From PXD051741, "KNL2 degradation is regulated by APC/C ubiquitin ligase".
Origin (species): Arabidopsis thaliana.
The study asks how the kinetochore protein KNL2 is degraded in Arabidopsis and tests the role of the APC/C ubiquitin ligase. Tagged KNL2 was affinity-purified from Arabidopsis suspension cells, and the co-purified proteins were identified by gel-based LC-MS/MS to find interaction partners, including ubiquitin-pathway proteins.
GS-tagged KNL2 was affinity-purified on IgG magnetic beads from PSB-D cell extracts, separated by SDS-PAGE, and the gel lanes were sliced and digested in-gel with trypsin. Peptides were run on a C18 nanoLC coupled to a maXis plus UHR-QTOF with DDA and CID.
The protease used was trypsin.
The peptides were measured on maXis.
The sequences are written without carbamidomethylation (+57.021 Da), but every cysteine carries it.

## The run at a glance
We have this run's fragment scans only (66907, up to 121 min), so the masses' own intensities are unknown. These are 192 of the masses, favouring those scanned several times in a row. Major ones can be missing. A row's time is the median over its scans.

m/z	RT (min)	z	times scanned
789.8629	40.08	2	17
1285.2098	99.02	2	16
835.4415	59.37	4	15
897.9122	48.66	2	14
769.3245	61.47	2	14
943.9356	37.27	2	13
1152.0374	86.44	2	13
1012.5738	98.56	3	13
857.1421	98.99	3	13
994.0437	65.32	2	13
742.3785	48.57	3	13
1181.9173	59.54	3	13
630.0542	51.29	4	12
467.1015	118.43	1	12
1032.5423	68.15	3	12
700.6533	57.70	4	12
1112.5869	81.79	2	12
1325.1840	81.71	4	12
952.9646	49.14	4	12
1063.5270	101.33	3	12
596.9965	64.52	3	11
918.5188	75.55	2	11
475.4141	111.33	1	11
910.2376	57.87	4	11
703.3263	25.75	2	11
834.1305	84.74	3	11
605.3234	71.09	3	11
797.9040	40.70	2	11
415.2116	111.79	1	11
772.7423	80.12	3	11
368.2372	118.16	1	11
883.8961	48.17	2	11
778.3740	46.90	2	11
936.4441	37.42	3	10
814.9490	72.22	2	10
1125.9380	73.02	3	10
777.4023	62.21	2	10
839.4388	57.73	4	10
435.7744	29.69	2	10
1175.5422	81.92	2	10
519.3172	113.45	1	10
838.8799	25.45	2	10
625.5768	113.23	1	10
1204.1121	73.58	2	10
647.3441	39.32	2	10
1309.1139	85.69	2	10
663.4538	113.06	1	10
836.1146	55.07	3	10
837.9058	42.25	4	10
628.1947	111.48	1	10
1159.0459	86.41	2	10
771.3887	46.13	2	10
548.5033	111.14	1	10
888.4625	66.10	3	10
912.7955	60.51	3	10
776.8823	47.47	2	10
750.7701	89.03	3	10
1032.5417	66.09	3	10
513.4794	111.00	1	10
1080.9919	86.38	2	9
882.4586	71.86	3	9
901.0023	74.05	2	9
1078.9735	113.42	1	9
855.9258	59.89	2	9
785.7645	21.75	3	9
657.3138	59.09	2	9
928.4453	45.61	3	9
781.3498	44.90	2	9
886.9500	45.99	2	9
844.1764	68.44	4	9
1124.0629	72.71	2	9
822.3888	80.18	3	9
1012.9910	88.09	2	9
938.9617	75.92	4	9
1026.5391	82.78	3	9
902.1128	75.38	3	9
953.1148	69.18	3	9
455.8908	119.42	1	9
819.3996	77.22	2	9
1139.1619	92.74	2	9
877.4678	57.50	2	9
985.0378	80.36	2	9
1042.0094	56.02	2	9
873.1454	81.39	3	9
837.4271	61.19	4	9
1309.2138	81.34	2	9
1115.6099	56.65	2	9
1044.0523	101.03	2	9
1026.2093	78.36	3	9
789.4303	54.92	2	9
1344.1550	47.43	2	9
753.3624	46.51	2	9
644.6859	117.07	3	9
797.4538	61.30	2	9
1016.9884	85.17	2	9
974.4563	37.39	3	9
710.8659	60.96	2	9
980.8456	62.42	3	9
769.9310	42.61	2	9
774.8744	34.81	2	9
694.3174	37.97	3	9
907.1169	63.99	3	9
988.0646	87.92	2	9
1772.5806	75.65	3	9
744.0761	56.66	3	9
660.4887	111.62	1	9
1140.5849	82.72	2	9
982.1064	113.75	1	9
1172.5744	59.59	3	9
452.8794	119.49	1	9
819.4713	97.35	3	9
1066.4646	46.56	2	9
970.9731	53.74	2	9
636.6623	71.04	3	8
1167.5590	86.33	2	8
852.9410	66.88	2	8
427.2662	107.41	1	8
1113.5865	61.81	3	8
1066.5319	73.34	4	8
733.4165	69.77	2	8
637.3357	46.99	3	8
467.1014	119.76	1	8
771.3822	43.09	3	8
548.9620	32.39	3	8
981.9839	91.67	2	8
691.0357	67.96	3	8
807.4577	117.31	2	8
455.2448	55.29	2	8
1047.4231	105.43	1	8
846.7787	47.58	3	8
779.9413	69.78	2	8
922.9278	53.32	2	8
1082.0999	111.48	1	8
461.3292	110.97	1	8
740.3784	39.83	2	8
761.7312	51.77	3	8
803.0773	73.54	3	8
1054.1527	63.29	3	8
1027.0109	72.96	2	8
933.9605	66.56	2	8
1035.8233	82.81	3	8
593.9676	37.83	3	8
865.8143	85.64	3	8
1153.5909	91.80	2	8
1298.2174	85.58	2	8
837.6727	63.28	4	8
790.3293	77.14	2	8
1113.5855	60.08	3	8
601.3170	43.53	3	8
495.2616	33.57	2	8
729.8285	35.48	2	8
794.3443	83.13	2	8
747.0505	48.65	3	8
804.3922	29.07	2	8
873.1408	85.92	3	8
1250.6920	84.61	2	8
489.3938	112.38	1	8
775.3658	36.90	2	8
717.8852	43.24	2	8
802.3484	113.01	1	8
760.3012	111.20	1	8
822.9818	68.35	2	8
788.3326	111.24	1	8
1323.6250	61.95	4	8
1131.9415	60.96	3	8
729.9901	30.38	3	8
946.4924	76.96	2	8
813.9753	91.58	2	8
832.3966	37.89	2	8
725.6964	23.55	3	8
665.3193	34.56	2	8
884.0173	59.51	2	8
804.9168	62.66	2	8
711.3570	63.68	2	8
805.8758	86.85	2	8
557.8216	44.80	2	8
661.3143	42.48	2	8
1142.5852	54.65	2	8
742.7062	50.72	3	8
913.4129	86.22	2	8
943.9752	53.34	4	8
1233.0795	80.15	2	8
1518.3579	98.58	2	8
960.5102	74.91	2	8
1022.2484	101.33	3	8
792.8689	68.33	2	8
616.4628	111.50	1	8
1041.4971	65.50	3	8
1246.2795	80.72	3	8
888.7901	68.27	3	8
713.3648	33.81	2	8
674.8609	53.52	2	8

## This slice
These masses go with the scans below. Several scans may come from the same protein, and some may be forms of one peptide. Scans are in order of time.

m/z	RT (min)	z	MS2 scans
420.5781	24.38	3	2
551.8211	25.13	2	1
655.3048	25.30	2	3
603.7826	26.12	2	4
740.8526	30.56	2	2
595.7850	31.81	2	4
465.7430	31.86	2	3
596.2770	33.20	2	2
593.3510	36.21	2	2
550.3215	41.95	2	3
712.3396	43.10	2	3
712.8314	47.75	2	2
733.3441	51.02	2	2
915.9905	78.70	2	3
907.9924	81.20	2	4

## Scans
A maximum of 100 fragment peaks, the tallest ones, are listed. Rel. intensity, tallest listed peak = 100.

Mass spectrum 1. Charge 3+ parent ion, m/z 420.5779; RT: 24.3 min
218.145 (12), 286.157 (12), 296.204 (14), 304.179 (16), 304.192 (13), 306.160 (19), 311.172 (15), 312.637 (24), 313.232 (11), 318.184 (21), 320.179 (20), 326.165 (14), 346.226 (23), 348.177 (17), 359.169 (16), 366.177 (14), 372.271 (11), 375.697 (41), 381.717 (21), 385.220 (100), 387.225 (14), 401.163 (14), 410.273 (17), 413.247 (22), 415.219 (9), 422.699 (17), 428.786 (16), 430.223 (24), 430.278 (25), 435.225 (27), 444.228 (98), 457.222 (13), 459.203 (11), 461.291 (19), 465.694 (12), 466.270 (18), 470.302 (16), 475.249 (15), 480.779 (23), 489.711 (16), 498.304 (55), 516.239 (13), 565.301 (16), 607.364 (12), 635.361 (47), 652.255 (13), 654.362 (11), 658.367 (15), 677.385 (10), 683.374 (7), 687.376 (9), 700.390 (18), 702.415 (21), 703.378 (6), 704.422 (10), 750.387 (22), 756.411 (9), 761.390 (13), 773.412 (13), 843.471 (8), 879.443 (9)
Ions assigned:
- y6^2+, 381.717
- b3, 385.220
- b4, 498.304
- b5, 635.361
- b5^2+, 318.184
- b6, 750.387
- b6^2+, 375.697
- b7^2+, 444.228
- b7-18^2+, 435.225
- a5, 607.364
- int DLH, 366.177
Putative peptide: RLDLHN[Deamidated]HILK
Posterior probability: 90%
From: Pentatricopeptide repeat-containing protein At3g49240, mitochondrial (EMB1796, Q9M3A8)

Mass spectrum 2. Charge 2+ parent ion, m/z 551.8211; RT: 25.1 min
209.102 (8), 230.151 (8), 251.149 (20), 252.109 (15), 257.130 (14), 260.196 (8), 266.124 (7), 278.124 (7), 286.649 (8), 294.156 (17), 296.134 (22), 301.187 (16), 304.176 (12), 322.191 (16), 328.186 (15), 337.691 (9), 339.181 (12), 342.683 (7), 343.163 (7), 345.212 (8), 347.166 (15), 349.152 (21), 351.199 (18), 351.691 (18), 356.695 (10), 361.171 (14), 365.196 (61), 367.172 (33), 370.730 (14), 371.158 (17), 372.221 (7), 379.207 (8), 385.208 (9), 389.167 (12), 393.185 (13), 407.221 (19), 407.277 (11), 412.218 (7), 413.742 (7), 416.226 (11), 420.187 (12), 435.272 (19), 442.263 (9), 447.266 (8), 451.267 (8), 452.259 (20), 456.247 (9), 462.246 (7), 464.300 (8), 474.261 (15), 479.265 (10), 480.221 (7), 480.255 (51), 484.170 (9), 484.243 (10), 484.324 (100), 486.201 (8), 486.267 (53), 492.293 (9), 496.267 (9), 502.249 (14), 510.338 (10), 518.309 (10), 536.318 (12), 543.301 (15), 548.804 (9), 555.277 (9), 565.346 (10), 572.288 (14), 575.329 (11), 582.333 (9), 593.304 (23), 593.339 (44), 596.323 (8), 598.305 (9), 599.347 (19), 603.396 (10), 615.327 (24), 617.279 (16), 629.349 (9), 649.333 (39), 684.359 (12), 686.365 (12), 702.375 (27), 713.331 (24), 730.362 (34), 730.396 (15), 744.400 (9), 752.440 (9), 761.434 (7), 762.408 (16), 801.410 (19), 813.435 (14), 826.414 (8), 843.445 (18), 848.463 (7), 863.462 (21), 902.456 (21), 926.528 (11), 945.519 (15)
Ions assigned:
- y2, 260.196
- y4, 510.338
- y6, 761.434
- b4, 479.265
- b5, 593.304
- b6, 730.362
- b7, 843.445
- b6-17, 713.331
- b7-17, 826.414
- a4, 451.267
Putative peptide: LDLHNHILK
Posterior probability: 40%
Could also be: something unlisted (confidence 60%)
From: Pentatricopeptide repeat-containing protein At3g49240, mitochondrial (EMB1796, Q9M3A8), if the peptide is right
Another precursor seems to contribute: VTTSDDPVIR (2+), giving y4 484.324, y5 599.347, y7 801.410, y8 902.456

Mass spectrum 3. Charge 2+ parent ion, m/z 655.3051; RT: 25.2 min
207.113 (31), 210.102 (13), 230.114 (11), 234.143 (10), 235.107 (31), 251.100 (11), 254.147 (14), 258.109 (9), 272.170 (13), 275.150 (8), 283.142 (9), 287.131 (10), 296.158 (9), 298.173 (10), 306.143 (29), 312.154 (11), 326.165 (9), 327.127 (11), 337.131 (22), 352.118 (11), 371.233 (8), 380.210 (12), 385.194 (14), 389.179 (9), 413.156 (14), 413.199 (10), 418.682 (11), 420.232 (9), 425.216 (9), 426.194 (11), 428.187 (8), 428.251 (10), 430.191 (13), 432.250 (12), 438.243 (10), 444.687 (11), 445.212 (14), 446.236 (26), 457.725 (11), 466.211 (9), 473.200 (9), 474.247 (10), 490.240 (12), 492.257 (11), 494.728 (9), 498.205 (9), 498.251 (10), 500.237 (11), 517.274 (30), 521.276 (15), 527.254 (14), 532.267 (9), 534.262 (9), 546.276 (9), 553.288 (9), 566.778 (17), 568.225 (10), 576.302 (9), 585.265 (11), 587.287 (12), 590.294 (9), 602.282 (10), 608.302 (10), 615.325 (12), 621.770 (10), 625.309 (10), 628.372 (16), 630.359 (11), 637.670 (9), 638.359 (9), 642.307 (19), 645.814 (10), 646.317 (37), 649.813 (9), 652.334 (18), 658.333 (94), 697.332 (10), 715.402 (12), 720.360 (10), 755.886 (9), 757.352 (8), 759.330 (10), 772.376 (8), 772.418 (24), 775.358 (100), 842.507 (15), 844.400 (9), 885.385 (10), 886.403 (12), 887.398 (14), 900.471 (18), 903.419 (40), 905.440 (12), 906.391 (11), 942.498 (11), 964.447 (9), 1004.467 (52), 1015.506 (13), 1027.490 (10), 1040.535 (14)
Ions assigned:
- y4, 446.236
- y5, 517.274
- y6, 646.317
- y7, 775.358
- y8, 903.419
- y9, 1004.467
- b2, 235.107
- b3, 306.143
- y2-17, 287.131
- y7-18, 757.352
- b4-18, 389.179
- a2, 207.113
- int ATQE, 430.191
Putative peptide: SFATQEEAAAER
Posterior probability: 99%
From: Pentatricopeptide repeat-containing protein At3g49240, mitochondrial (EMB1796, Q9M3A8)

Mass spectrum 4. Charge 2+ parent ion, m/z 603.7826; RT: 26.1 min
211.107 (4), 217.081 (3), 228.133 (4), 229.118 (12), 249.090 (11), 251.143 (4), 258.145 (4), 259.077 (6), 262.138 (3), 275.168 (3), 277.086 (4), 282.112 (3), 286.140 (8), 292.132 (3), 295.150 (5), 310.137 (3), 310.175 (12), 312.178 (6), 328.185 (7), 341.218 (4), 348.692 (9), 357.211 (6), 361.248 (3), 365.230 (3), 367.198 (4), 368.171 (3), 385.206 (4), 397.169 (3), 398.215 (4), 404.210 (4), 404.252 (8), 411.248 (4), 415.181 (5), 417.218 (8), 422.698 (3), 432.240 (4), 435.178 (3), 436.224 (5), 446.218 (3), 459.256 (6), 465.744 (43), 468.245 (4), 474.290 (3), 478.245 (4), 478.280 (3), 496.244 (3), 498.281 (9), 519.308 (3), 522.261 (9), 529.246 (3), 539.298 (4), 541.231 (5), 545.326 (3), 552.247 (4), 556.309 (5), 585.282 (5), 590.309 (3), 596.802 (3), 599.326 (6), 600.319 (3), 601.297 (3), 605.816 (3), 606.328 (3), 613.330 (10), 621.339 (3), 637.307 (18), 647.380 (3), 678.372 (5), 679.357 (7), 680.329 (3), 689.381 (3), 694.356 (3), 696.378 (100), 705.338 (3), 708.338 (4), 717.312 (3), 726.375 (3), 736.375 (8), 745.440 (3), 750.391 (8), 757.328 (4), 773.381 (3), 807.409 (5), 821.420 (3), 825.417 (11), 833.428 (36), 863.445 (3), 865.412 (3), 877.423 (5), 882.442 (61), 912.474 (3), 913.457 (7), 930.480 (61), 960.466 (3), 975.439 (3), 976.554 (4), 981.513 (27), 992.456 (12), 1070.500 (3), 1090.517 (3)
Ions assigned:
- y5, 637.307
- y6, 736.375
- y7, 833.428
- y7^2+, 417.218
- y8, 930.480
- y8^2+, 465.744
- b2, 277.086
- y8-18, 912.474
- y8-17, 913.457
- b2-18, 259.077
- b5-18, 552.247
- a2, 249.090
Putative peptide: M[Oxidation]EPPVNSFNR
Posterior probability: 99%
From: Pentatricopeptide repeat-containing protein At3g49240, mitochondrial (EMB1796, Q9M3A8)

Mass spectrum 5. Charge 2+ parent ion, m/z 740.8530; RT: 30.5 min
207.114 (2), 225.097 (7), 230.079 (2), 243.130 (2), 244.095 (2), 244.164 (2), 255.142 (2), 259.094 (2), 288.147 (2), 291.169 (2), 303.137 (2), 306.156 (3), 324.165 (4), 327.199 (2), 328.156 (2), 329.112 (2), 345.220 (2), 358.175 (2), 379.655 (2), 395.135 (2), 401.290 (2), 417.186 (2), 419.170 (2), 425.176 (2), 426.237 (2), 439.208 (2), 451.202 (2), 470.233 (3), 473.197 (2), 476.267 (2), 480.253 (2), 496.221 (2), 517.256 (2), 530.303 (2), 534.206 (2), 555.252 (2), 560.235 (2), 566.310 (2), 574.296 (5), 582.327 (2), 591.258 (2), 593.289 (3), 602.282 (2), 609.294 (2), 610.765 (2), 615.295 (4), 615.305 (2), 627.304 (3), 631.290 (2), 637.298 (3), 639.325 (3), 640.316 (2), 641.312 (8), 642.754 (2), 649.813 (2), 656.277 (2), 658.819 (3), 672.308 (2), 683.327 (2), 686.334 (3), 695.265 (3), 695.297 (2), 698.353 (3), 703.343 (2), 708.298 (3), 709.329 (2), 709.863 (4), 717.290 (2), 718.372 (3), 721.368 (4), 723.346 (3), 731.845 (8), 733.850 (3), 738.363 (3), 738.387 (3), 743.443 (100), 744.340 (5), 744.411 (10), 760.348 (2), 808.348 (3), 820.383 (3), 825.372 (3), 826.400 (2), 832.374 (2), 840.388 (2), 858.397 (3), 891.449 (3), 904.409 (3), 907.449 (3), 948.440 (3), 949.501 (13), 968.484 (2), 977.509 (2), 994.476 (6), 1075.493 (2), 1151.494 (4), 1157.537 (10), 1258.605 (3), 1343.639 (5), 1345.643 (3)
Ions assigned:
- y7, 907.449
- y8, 994.476
- y9, 1157.537
- y11, 1343.639
- b2, 225.097
- b3, 324.165
- b3-18, 306.156
- p-18^2+, 731.845
Putative peptide: HSVYSNCRPTIF
Posterior probability: 80%
Could also be: something unlisted (confidence 20%)
From: Pentatricopeptide repeat-containing protein At3g49240, mitochondrial (EMB1796, Q9M3A8), if the peptide is right

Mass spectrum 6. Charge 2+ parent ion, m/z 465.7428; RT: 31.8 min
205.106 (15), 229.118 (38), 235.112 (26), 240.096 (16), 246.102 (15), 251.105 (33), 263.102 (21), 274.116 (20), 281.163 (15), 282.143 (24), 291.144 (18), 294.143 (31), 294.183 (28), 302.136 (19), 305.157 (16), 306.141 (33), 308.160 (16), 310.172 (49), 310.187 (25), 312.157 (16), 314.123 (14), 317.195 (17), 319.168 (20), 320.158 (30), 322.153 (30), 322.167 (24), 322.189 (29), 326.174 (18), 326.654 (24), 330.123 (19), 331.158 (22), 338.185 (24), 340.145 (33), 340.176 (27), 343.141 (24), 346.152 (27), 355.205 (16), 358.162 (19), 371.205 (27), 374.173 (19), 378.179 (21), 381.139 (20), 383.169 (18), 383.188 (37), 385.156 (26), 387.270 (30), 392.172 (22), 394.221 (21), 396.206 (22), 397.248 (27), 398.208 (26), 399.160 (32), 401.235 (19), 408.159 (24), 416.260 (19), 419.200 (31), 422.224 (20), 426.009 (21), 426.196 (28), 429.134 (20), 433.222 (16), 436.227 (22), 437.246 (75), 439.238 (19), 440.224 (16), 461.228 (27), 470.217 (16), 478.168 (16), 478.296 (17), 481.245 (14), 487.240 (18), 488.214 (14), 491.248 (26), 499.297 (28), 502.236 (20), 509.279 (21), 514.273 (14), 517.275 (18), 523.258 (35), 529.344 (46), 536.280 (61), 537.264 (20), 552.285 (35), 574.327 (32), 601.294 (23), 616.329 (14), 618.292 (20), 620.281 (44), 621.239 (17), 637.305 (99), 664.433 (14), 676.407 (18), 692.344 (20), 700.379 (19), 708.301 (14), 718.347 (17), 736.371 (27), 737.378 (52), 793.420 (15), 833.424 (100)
Against scan 4, the neutral mass is about 276.08 Da lighter. Recurring here: that scan's y5, y6 and y7.
Ions assigned:
- y3, 436.227
- y4, 523.258
- y5, 637.305
- y6, 736.371
- y7, 833.424
- b3, 294.183
- y3-17, 419.200
- y5-17, 620.281
Putative peptide: PPVNSFNR
Posterior probability: 98%
From: Pentatricopeptide repeat-containing protein At3g49240, mitochondrial (EMB1796, Q9M3A8)

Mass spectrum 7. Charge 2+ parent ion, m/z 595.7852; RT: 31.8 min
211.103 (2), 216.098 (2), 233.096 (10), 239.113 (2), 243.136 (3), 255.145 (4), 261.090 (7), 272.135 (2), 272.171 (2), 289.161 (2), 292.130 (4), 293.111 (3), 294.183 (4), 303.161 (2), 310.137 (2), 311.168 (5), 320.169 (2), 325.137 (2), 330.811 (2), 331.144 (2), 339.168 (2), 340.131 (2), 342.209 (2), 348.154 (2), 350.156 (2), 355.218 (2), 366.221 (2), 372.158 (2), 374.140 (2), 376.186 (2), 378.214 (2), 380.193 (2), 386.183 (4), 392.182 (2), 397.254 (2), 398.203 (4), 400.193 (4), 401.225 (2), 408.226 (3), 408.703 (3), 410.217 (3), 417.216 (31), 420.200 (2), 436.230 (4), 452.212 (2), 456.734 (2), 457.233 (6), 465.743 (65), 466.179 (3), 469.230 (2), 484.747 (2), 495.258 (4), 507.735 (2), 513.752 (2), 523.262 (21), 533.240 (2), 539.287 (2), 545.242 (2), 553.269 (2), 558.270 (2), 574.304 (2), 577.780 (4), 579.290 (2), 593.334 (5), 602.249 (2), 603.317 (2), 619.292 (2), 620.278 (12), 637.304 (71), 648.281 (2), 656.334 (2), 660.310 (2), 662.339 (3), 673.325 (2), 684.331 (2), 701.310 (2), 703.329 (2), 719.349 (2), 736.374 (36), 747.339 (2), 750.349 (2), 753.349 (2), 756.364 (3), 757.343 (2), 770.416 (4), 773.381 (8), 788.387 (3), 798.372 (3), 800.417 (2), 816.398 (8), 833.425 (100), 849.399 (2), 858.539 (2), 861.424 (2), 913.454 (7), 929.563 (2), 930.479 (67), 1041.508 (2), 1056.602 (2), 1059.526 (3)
Against scan 4, this peptide measures about 15.99 Da lighter. Recurring here: that scan's y5, y6, y7, y7^2+, y8 and y8^2+. Shifted by that mass: that scan's b2 to 261.090.
Ions assigned:
- y2, 289.161
- y3, 436.230
- y4, 523.262
- y5, 637.304
- y6, 736.374
- y7, 833.425
- y7^2+, 417.216
- y8, 930.479
- y8^2+, 465.743
- y9, 1059.526
- b2, 261.090
- y2-17, 272.135
- y5-18, 619.292
- y5-17, 620.278
- y6-17, 719.349
- y7-17, 816.398
- y7-17^2+, 408.703
- y8-17, 913.454
- y8-18^2+, 456.734
- y8-17^2+, 457.233
- y9-18, 1041.508
- b3-18, 340.131
- a2, 233.096
- int PPV, 294.183
- int PVN, 311.168
- int PVNS, 398.203
- int PPVN, 408.226
- int PPVNS, 495.258
Putative peptide: MEPPVNSFNR
Posterior probability: 99%
From: Pentatricopeptide repeat-containing protein At3g49240, mitochondrial (EMB1796, Q9M3A8)

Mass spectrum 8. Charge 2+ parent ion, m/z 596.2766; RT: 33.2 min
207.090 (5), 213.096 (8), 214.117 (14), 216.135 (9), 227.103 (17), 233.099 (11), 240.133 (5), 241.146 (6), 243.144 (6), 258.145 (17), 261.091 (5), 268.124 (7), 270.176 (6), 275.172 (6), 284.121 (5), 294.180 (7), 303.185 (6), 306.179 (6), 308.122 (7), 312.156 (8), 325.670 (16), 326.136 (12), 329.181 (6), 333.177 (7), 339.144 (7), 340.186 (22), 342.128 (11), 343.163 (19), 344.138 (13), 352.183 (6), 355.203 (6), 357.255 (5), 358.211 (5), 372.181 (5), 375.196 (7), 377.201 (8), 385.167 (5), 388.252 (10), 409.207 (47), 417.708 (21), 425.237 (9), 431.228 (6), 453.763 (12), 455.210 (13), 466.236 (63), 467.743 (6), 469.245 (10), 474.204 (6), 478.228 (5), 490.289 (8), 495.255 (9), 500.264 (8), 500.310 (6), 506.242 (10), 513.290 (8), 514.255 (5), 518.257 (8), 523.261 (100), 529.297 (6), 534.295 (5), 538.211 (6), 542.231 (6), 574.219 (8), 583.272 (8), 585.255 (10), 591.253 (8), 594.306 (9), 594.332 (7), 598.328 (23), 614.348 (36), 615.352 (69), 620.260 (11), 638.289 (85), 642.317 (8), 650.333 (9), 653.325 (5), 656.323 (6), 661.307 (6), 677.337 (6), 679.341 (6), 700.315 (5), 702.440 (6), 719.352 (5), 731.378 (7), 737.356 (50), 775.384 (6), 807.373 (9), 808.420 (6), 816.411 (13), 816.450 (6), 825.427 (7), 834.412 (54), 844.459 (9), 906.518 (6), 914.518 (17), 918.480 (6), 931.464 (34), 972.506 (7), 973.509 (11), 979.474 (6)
Relative to scan 7, this peptide measures about 0.98 Da heavier. Shared peaks include that scan's b2 and y4. Shifted by that mass, divided by the ion's charge: scan 7's y5 to 638.289, y6 to 737.356, y7 to 834.412, y7^2+ to 417.708, y8 to 931.464.
Ions assigned:
- y4, 523.261
- y5, 638.289
- y6, 737.356
- y7, 834.412
- y7^2+, 417.708
- y8, 931.464
- y8^2+, 466.236
- b2, 261.091
- y6-18, 719.352
- a2, 233.099
- int PPV, 294.180
- int PVN[Deamidated], 312.156
- int PPVN[Deamidated], 409.207
Putative peptide: MEPPVN[Deamidated]SFNR
Posterior probability: 98%
From: Pentatricopeptide repeat-containing protein At3g49240, mitochondrial (EMB1796, Q9M3A8)

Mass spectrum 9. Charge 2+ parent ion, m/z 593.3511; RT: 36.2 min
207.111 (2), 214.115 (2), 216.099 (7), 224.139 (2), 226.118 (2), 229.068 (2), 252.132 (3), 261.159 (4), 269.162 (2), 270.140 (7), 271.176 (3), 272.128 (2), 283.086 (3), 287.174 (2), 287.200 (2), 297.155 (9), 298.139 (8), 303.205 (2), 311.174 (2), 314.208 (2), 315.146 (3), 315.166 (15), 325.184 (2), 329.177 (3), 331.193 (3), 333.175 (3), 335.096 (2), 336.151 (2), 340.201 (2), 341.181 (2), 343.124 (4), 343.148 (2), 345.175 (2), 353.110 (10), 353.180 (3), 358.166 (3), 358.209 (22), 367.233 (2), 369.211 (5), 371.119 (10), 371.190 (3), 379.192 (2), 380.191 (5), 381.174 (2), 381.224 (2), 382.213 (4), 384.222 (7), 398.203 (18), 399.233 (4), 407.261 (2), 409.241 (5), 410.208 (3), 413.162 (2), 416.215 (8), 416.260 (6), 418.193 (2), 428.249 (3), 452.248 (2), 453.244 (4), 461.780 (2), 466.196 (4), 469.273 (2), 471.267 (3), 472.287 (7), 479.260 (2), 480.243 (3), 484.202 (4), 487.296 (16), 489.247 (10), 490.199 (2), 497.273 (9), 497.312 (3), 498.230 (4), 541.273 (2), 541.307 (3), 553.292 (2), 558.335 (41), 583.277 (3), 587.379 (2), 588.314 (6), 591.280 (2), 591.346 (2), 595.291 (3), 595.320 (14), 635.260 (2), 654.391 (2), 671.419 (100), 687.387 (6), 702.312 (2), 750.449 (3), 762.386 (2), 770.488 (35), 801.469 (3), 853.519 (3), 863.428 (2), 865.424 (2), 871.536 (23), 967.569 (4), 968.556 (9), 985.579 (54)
Ions assigned:
- y3, 416.260
- y4, 487.296
- y5, 558.335
- y6, 671.419
- y7, 770.488
- y8, 871.536
- y9, 985.579
- b3, 315.166
- b4, 416.215
- y2-17, 271.176
- y3-17, 399.233
- y5-17, 541.307
- y6-17, 654.391
- y8-18, 853.519
- y9-18, 967.569
- y9-17, 968.556
- b3-18, 297.155
- b3-17, 298.139
- b4-18, 398.203
- b5-18, 497.273
- a3, 287.174
- int NT, 216.099
- int TVL, 314.208
- int LAAQ, 384.222
- int NTVL, 428.249
Putative peptide: TVNTVLAAQLR
Posterior probability: 99%
From: Pentatricopeptide repeat-containing protein At3g49240, mitochondrial (EMB1796, Q9M3A8)

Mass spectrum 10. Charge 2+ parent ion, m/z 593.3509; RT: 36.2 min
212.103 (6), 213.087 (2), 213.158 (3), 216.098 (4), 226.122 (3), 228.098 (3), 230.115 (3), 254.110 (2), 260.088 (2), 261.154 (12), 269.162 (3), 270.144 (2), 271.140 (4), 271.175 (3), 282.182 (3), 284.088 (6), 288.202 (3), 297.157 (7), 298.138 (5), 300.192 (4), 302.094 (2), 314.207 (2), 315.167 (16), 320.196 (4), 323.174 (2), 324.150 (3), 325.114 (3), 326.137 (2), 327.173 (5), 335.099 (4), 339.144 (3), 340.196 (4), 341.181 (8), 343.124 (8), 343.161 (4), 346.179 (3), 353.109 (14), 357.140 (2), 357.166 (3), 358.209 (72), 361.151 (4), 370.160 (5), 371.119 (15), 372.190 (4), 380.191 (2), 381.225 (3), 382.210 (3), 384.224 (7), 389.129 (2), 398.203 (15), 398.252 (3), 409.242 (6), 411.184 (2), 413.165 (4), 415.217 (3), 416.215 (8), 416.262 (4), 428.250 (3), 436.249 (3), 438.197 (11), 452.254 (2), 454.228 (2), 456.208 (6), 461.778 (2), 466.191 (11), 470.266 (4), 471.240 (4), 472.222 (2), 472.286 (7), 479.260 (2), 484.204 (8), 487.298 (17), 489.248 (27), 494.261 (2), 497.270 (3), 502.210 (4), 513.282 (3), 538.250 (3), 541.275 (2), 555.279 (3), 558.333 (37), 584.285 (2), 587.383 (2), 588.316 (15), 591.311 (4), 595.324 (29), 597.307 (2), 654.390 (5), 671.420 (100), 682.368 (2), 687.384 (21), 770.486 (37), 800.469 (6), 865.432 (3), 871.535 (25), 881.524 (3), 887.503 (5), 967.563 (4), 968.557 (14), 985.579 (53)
Same precursor as scan 9 and at about the same time. Recurring here: that scan's b4, y3, y4, y5, y6, y7, y8 and y9.
Ions assigned:
- y2, 288.202
- y3, 416.262
- y4, 487.298
- y5, 558.333
- y6, 671.420
- y7, 770.486
- y8, 871.535
- y9, 985.579
- b3, 315.167
- b4, 416.215
- y2-17, 271.175
- y3-18, 398.252
- y4-17, 470.266
- y6-17, 654.390
- y9-18, 967.563
- y9-17, 968.557
- b3-18, 297.157
- b3-17, 298.138
- b4-18, 398.203
- b5-18, 497.270
- int VL, 213.158
- int NT, 216.098
- int AAQ, 271.140
- int TVL, 314.207
- int LAAQ, 384.224
- int NTVL, 428.250
Putative peptide: TVNTVLAAQLR
Posterior probability: 99%
From: Pentatricopeptide repeat-containing protein At3g49240, mitochondrial (EMB1796, Q9M3A8)

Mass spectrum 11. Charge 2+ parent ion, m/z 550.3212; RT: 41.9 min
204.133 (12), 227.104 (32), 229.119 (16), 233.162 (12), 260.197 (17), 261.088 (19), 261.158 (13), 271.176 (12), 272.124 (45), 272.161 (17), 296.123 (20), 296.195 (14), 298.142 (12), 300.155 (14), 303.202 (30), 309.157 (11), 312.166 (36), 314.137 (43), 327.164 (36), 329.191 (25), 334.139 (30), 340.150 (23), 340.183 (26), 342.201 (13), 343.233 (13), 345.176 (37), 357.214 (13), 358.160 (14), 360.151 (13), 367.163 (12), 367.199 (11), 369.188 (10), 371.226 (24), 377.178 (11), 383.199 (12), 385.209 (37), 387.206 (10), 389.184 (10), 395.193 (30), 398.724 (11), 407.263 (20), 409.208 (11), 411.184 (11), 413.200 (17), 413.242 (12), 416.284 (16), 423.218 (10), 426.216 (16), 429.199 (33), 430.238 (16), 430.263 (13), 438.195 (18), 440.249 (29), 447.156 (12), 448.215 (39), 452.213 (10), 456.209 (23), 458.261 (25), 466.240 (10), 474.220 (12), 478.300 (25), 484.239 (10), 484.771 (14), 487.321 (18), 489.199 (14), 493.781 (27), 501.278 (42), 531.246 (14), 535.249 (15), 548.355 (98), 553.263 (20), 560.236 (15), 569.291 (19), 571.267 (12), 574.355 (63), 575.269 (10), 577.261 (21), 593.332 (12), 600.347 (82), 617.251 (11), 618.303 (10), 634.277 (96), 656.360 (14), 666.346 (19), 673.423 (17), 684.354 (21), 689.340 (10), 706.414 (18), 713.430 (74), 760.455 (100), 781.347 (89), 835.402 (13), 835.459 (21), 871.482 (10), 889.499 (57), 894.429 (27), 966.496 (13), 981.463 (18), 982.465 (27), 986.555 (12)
Ions assigned:
- y2, 204.133
- y3, 303.202
- y4, 416.284
- y5, 487.321
- y6, 574.355
- y7, 673.423
- y8, 760.455
- y9, 889.499
- y10, 986.555
- y10^2+, 493.781
- b3, 340.183
- b7, 684.354
- y9-18, 871.482
- y10-18^2+, 484.771
- b4-18, 409.208
- b7-18, 666.346
- a7, 656.360
Putative peptide: LPESVSALVGK
Posterior probability: 99%
From: Pentatricopeptide repeat-containing protein At3g49240, mitochondrial (EMB1796, Q9M3A8)
Another precursor seems to contribute: GVDILVATPGR (2+), giving b3 272.124, y3 329.191, b4 385.209, y4 430.238, y5 501.278, y6 600.347, y7 713.430

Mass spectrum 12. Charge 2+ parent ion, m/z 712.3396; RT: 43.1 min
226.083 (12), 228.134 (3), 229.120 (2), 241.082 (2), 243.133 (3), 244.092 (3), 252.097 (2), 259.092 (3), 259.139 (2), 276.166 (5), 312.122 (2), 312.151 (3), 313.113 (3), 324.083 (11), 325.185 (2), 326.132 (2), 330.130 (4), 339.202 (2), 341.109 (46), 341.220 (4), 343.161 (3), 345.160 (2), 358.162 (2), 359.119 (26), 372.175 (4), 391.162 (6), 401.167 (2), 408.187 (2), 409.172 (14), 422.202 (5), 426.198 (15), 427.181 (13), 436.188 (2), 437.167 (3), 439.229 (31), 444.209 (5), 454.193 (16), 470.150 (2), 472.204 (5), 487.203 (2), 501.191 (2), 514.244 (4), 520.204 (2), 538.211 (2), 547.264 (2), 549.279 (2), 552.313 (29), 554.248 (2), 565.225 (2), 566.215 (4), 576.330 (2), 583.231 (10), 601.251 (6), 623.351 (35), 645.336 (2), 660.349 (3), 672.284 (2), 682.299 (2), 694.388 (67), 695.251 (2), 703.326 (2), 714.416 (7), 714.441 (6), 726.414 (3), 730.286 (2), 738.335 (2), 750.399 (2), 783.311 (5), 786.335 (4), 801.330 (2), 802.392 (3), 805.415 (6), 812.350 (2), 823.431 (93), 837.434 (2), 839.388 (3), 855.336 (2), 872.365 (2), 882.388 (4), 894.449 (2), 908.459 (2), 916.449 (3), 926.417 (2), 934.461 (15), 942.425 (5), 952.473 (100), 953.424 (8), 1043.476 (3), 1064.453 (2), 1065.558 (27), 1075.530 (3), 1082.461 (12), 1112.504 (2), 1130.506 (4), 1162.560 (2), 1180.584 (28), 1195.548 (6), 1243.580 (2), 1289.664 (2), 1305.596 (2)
Ions assigned:
- y2, 276.166
- y3, 439.229
- y4, 552.313
- y5, 623.351
- y6, 694.388
- y7, 823.431
- y8, 952.473
- y9, 1065.558
- y10, 1180.584
- b2, 244.092
- b3, 359.119
- b4, 472.204
- b5, 601.251
- b6, 730.286
- b7, 801.330
- b8, 872.365
- y2-17, 259.139
- y3-17, 422.202
- y7-18, 805.415
- y8-18, 934.461
- b2-18, 226.083
- b3-18, 341.109
- b4-18, 454.193
- b5-18, 583.231
- b7-18, 783.311
- b8-17, 855.336
- b10-18, 1130.506
- a4, 444.209
- int DL, 229.120
- int EE-18, 241.082
- int LE, 243.133
- int EE, 259.092
- int EEA-18, 312.122
- int EEA, 330.130
- int NDL, 343.161
- int DLE, 358.162
- int LEE, 372.175
- int EEAA, 401.167
- int DLEE, 487.203
Putative peptide: ENDLEEAALYTR
Posterior probability: 99%
From: Pentatricopeptide repeat-containing protein At3g49240, mitochondrial (EMB1796, Q9M3A8)
Another precursor seems to contribute: NLIEAAEQDYEK (2+), giving b2 228.134, b3 341.220, y4 554.248, y5 682.299, y7 882.388, y8 953.424, y9 1082.461, y10 1195.548

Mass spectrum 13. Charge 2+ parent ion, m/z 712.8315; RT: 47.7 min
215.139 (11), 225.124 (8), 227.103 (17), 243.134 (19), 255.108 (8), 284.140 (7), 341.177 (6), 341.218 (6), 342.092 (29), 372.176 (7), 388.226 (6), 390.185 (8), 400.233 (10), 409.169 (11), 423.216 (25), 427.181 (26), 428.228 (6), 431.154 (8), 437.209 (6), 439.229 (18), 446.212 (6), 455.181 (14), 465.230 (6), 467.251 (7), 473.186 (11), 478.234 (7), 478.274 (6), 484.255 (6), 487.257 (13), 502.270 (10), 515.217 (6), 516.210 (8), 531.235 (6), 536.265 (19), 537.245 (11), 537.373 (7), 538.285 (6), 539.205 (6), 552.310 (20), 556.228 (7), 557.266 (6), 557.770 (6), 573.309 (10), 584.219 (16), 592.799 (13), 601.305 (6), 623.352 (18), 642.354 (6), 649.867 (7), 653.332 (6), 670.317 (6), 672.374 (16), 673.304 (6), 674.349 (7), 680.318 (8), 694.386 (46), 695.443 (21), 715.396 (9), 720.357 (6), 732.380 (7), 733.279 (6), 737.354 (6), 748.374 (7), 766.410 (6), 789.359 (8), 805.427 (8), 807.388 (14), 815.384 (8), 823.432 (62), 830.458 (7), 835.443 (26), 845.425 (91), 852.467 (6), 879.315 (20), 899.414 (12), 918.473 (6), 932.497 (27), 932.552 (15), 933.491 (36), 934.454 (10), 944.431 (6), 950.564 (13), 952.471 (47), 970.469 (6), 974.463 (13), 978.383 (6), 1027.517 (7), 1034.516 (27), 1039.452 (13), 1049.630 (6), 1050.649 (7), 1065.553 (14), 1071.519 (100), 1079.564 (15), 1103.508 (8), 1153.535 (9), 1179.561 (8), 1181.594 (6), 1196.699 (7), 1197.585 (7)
Against scan 12, the neutral mass is about 0.98 Da heavier. Shared peaks include that scan's y3, y4, y5, y6, y7, y8 and y9. Moved by the same mass: that scan's b4 to 473.186.
Ions assigned:
- y3, 439.229
- y4, 552.310
- y5, 623.352
- y6, 694.386
- y7, 823.432
- y8, 952.471
- y9, 1065.553
- b4, 473.186
- y8-18, 934.454
- b3-18, 342.092
- b4-18, 455.181
- b5-18, 584.219
- int LEE, 372.176
Putative peptide: EN[Deamidated]DLEEAALYTR
Posterior probability: 95%
From: Pentatricopeptide repeat-containing protein At3g49240, mitochondrial (EMB1796, Q9M3A8)

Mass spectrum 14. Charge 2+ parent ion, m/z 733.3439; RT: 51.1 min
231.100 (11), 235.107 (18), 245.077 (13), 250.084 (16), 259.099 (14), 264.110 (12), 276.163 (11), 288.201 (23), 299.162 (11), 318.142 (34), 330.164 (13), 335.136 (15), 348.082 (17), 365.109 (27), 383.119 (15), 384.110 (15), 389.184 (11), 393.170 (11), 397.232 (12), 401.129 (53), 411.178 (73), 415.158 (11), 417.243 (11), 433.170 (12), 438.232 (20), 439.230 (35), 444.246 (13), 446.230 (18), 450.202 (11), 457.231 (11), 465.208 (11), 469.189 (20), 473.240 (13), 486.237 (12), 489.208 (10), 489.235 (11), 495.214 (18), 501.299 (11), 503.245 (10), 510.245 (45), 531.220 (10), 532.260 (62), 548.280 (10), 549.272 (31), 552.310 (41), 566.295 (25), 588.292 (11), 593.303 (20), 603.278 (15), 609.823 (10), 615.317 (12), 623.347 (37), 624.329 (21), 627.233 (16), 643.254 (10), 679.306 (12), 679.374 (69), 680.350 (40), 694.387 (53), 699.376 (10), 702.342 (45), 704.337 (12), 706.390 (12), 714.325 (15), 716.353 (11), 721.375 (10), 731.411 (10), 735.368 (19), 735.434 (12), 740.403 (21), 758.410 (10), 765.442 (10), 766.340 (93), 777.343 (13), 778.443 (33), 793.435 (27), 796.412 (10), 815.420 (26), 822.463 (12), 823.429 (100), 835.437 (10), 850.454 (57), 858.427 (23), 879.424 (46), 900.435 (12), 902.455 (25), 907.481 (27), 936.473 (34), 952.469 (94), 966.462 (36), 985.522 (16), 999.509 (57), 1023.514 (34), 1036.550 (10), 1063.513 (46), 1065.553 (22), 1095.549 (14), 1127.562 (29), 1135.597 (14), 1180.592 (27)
Against scan 12, this peptide measures about 42.01 Da heavier. Recurring here: scan 12's y3, y4, y5, y6, y7, y8, y9 and y10. Shifted by that mass: that scan's b3 to 401.129, b5 to 643.254.
Ions assigned:
- y2, 276.163
- y3, 439.230
- y4, 552.310
- y5, 623.347
- y6, 694.387
- y7, 823.429
- y8, 952.469
- y9, 1065.553
- y10, 1180.592
- b3, 401.129
- b5, 643.254
- b3-18, 383.119
Putative peptide: [Acetyl]-ENDLEEAALYTR
Posterior probability: 85%
Could also be: something unlisted (confidence 15%)
From: Pentatricopeptide repeat-containing protein At3g49240, mitochondrial (EMB1796, Q9M3A8)

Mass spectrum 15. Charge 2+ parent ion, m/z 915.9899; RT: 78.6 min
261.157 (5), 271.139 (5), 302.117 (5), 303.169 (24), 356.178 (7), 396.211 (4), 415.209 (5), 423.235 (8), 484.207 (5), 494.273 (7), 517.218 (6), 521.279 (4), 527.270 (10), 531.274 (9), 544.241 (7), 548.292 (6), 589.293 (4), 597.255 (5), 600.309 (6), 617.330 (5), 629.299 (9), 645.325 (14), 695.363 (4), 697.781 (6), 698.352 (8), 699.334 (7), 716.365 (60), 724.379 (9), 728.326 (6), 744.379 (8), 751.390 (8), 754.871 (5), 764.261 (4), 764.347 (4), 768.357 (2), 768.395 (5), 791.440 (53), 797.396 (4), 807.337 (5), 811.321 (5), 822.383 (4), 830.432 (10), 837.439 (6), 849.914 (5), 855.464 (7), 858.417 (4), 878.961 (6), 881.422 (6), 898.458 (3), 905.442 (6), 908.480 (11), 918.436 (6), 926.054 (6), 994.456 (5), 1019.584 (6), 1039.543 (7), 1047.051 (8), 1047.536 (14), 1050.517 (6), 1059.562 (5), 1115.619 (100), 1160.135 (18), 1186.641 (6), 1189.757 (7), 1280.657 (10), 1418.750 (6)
Ions assigned:
- y3, 423.235
- y4, 494.273
- y7, 791.440
- y10, 1115.619
- y11, 1186.641
- b2, 303.169
- b4, 531.274
- b5, 645.325
- b6, 716.365
- b6-18, 698.352
- b6-17, 699.334
- b8-18, 908.480
- a5, 617.330
- int FI, 261.157
Putative peptide: [Acetyl]-LFIDNAPLNPSIATFR
Posterior probability: 35%
Could also be: something unlisted (confidence 65%)
From: Pentatricopeptide repeat-containing protein At3g49240, mitochondrial (EMB1796, Q9M3A8), if the peptide is right

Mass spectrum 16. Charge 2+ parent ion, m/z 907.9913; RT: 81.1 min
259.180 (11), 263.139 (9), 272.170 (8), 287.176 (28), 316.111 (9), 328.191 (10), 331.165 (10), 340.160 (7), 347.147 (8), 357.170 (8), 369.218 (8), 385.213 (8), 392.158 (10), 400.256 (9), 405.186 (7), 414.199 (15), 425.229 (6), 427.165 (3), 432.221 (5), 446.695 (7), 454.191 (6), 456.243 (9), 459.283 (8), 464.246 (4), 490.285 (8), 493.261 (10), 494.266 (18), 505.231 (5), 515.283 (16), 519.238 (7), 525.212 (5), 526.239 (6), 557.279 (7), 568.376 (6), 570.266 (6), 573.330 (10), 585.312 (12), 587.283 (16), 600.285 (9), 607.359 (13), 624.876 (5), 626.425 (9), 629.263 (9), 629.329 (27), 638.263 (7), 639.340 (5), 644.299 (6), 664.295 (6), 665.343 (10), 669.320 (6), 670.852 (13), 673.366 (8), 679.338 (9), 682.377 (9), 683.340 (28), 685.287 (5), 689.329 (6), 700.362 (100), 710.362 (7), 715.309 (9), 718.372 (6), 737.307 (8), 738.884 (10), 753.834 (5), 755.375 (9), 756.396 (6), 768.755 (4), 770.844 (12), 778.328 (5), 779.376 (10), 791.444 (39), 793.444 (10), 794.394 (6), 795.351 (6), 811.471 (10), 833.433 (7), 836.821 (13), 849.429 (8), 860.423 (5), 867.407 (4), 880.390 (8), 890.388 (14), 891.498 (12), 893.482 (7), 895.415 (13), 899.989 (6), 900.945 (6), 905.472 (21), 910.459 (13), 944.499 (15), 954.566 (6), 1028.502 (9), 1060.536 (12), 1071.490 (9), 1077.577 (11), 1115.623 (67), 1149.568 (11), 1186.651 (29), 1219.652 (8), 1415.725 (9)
Ions assigned:
- y4, 494.266
- y5, 607.359
- y7, 791.444
- y8, 905.472
- y10, 1115.623
- y11, 1186.651
- y13, 1415.725
- b2, 287.176
- b3, 400.256
- b4, 515.283
- b5, 629.329
- b6, 700.362
- y11-17^2+, 585.312
- y14-17^2+, 756.396
- b6-17, 683.340
- b8-17, 893.482
- a2, 259.180
- int IDNA, 414.199
Putative peptide: [Delta:H(2)C(2)]-LFIDNAPLNPSIATFR
Posterior probability: 85%
Could also be: something unlisted (confidence 15%)
From: Pentatricopeptide repeat-containing protein At3g49240, mitochondrial (EMB1796, Q9M3A8)

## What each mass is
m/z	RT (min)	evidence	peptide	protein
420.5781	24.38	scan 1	RLDLHN[Deamidated]HILK	EMB1796
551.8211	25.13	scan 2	LDLHNHILK (only a guess)	EMB1796, if the peptide is right
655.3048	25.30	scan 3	SFATQEEAAAER	EMB1796
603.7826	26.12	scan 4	M[Oxidation]EPPVNSFNR	EMB1796
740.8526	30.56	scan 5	HSVYSNCRPTIF (uncertain)	EMB1796, if the peptide is right
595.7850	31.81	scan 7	MEPPVNSFNR	EMB1796
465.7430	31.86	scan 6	PPVNSFNR	EMB1796
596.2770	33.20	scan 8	MEPPVN[Deamidated]SFNR	EMB1796
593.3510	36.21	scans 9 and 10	TVNTVLAAQLR	EMB1796
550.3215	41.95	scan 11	LPESVSALVGK	EMB1796
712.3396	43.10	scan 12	ENDLEEAALYTR	EMB1796
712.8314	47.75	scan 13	EN[Deamidated]DLEEAALYTR	EMB1796
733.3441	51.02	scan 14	[Acetyl]-ENDLEEAALYTR	EMB1796
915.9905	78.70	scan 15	[Acetyl]-LFIDNAPLNPSIATFR (only a guess)	EMB1796, if the peptide is right
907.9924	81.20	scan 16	[Delta:H(2)C(2)]-LFIDNAPLNPSIATFR	EMB1796

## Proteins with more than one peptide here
- Scans 1, 3, 4, 6, 7, 8, 9, 10, 11, 12, 13, 14 and 16: 8 peptides of Pentatricopeptide repeat-containing protein At3g49240, mitochondrial (EMB1796, Q9M3A8). These scans cover residues 35-46, 55-64, 84-104, 108-119, 132-142 and 190-205 of its 629 residues. Scans 2, 5 and 15 may belong here too.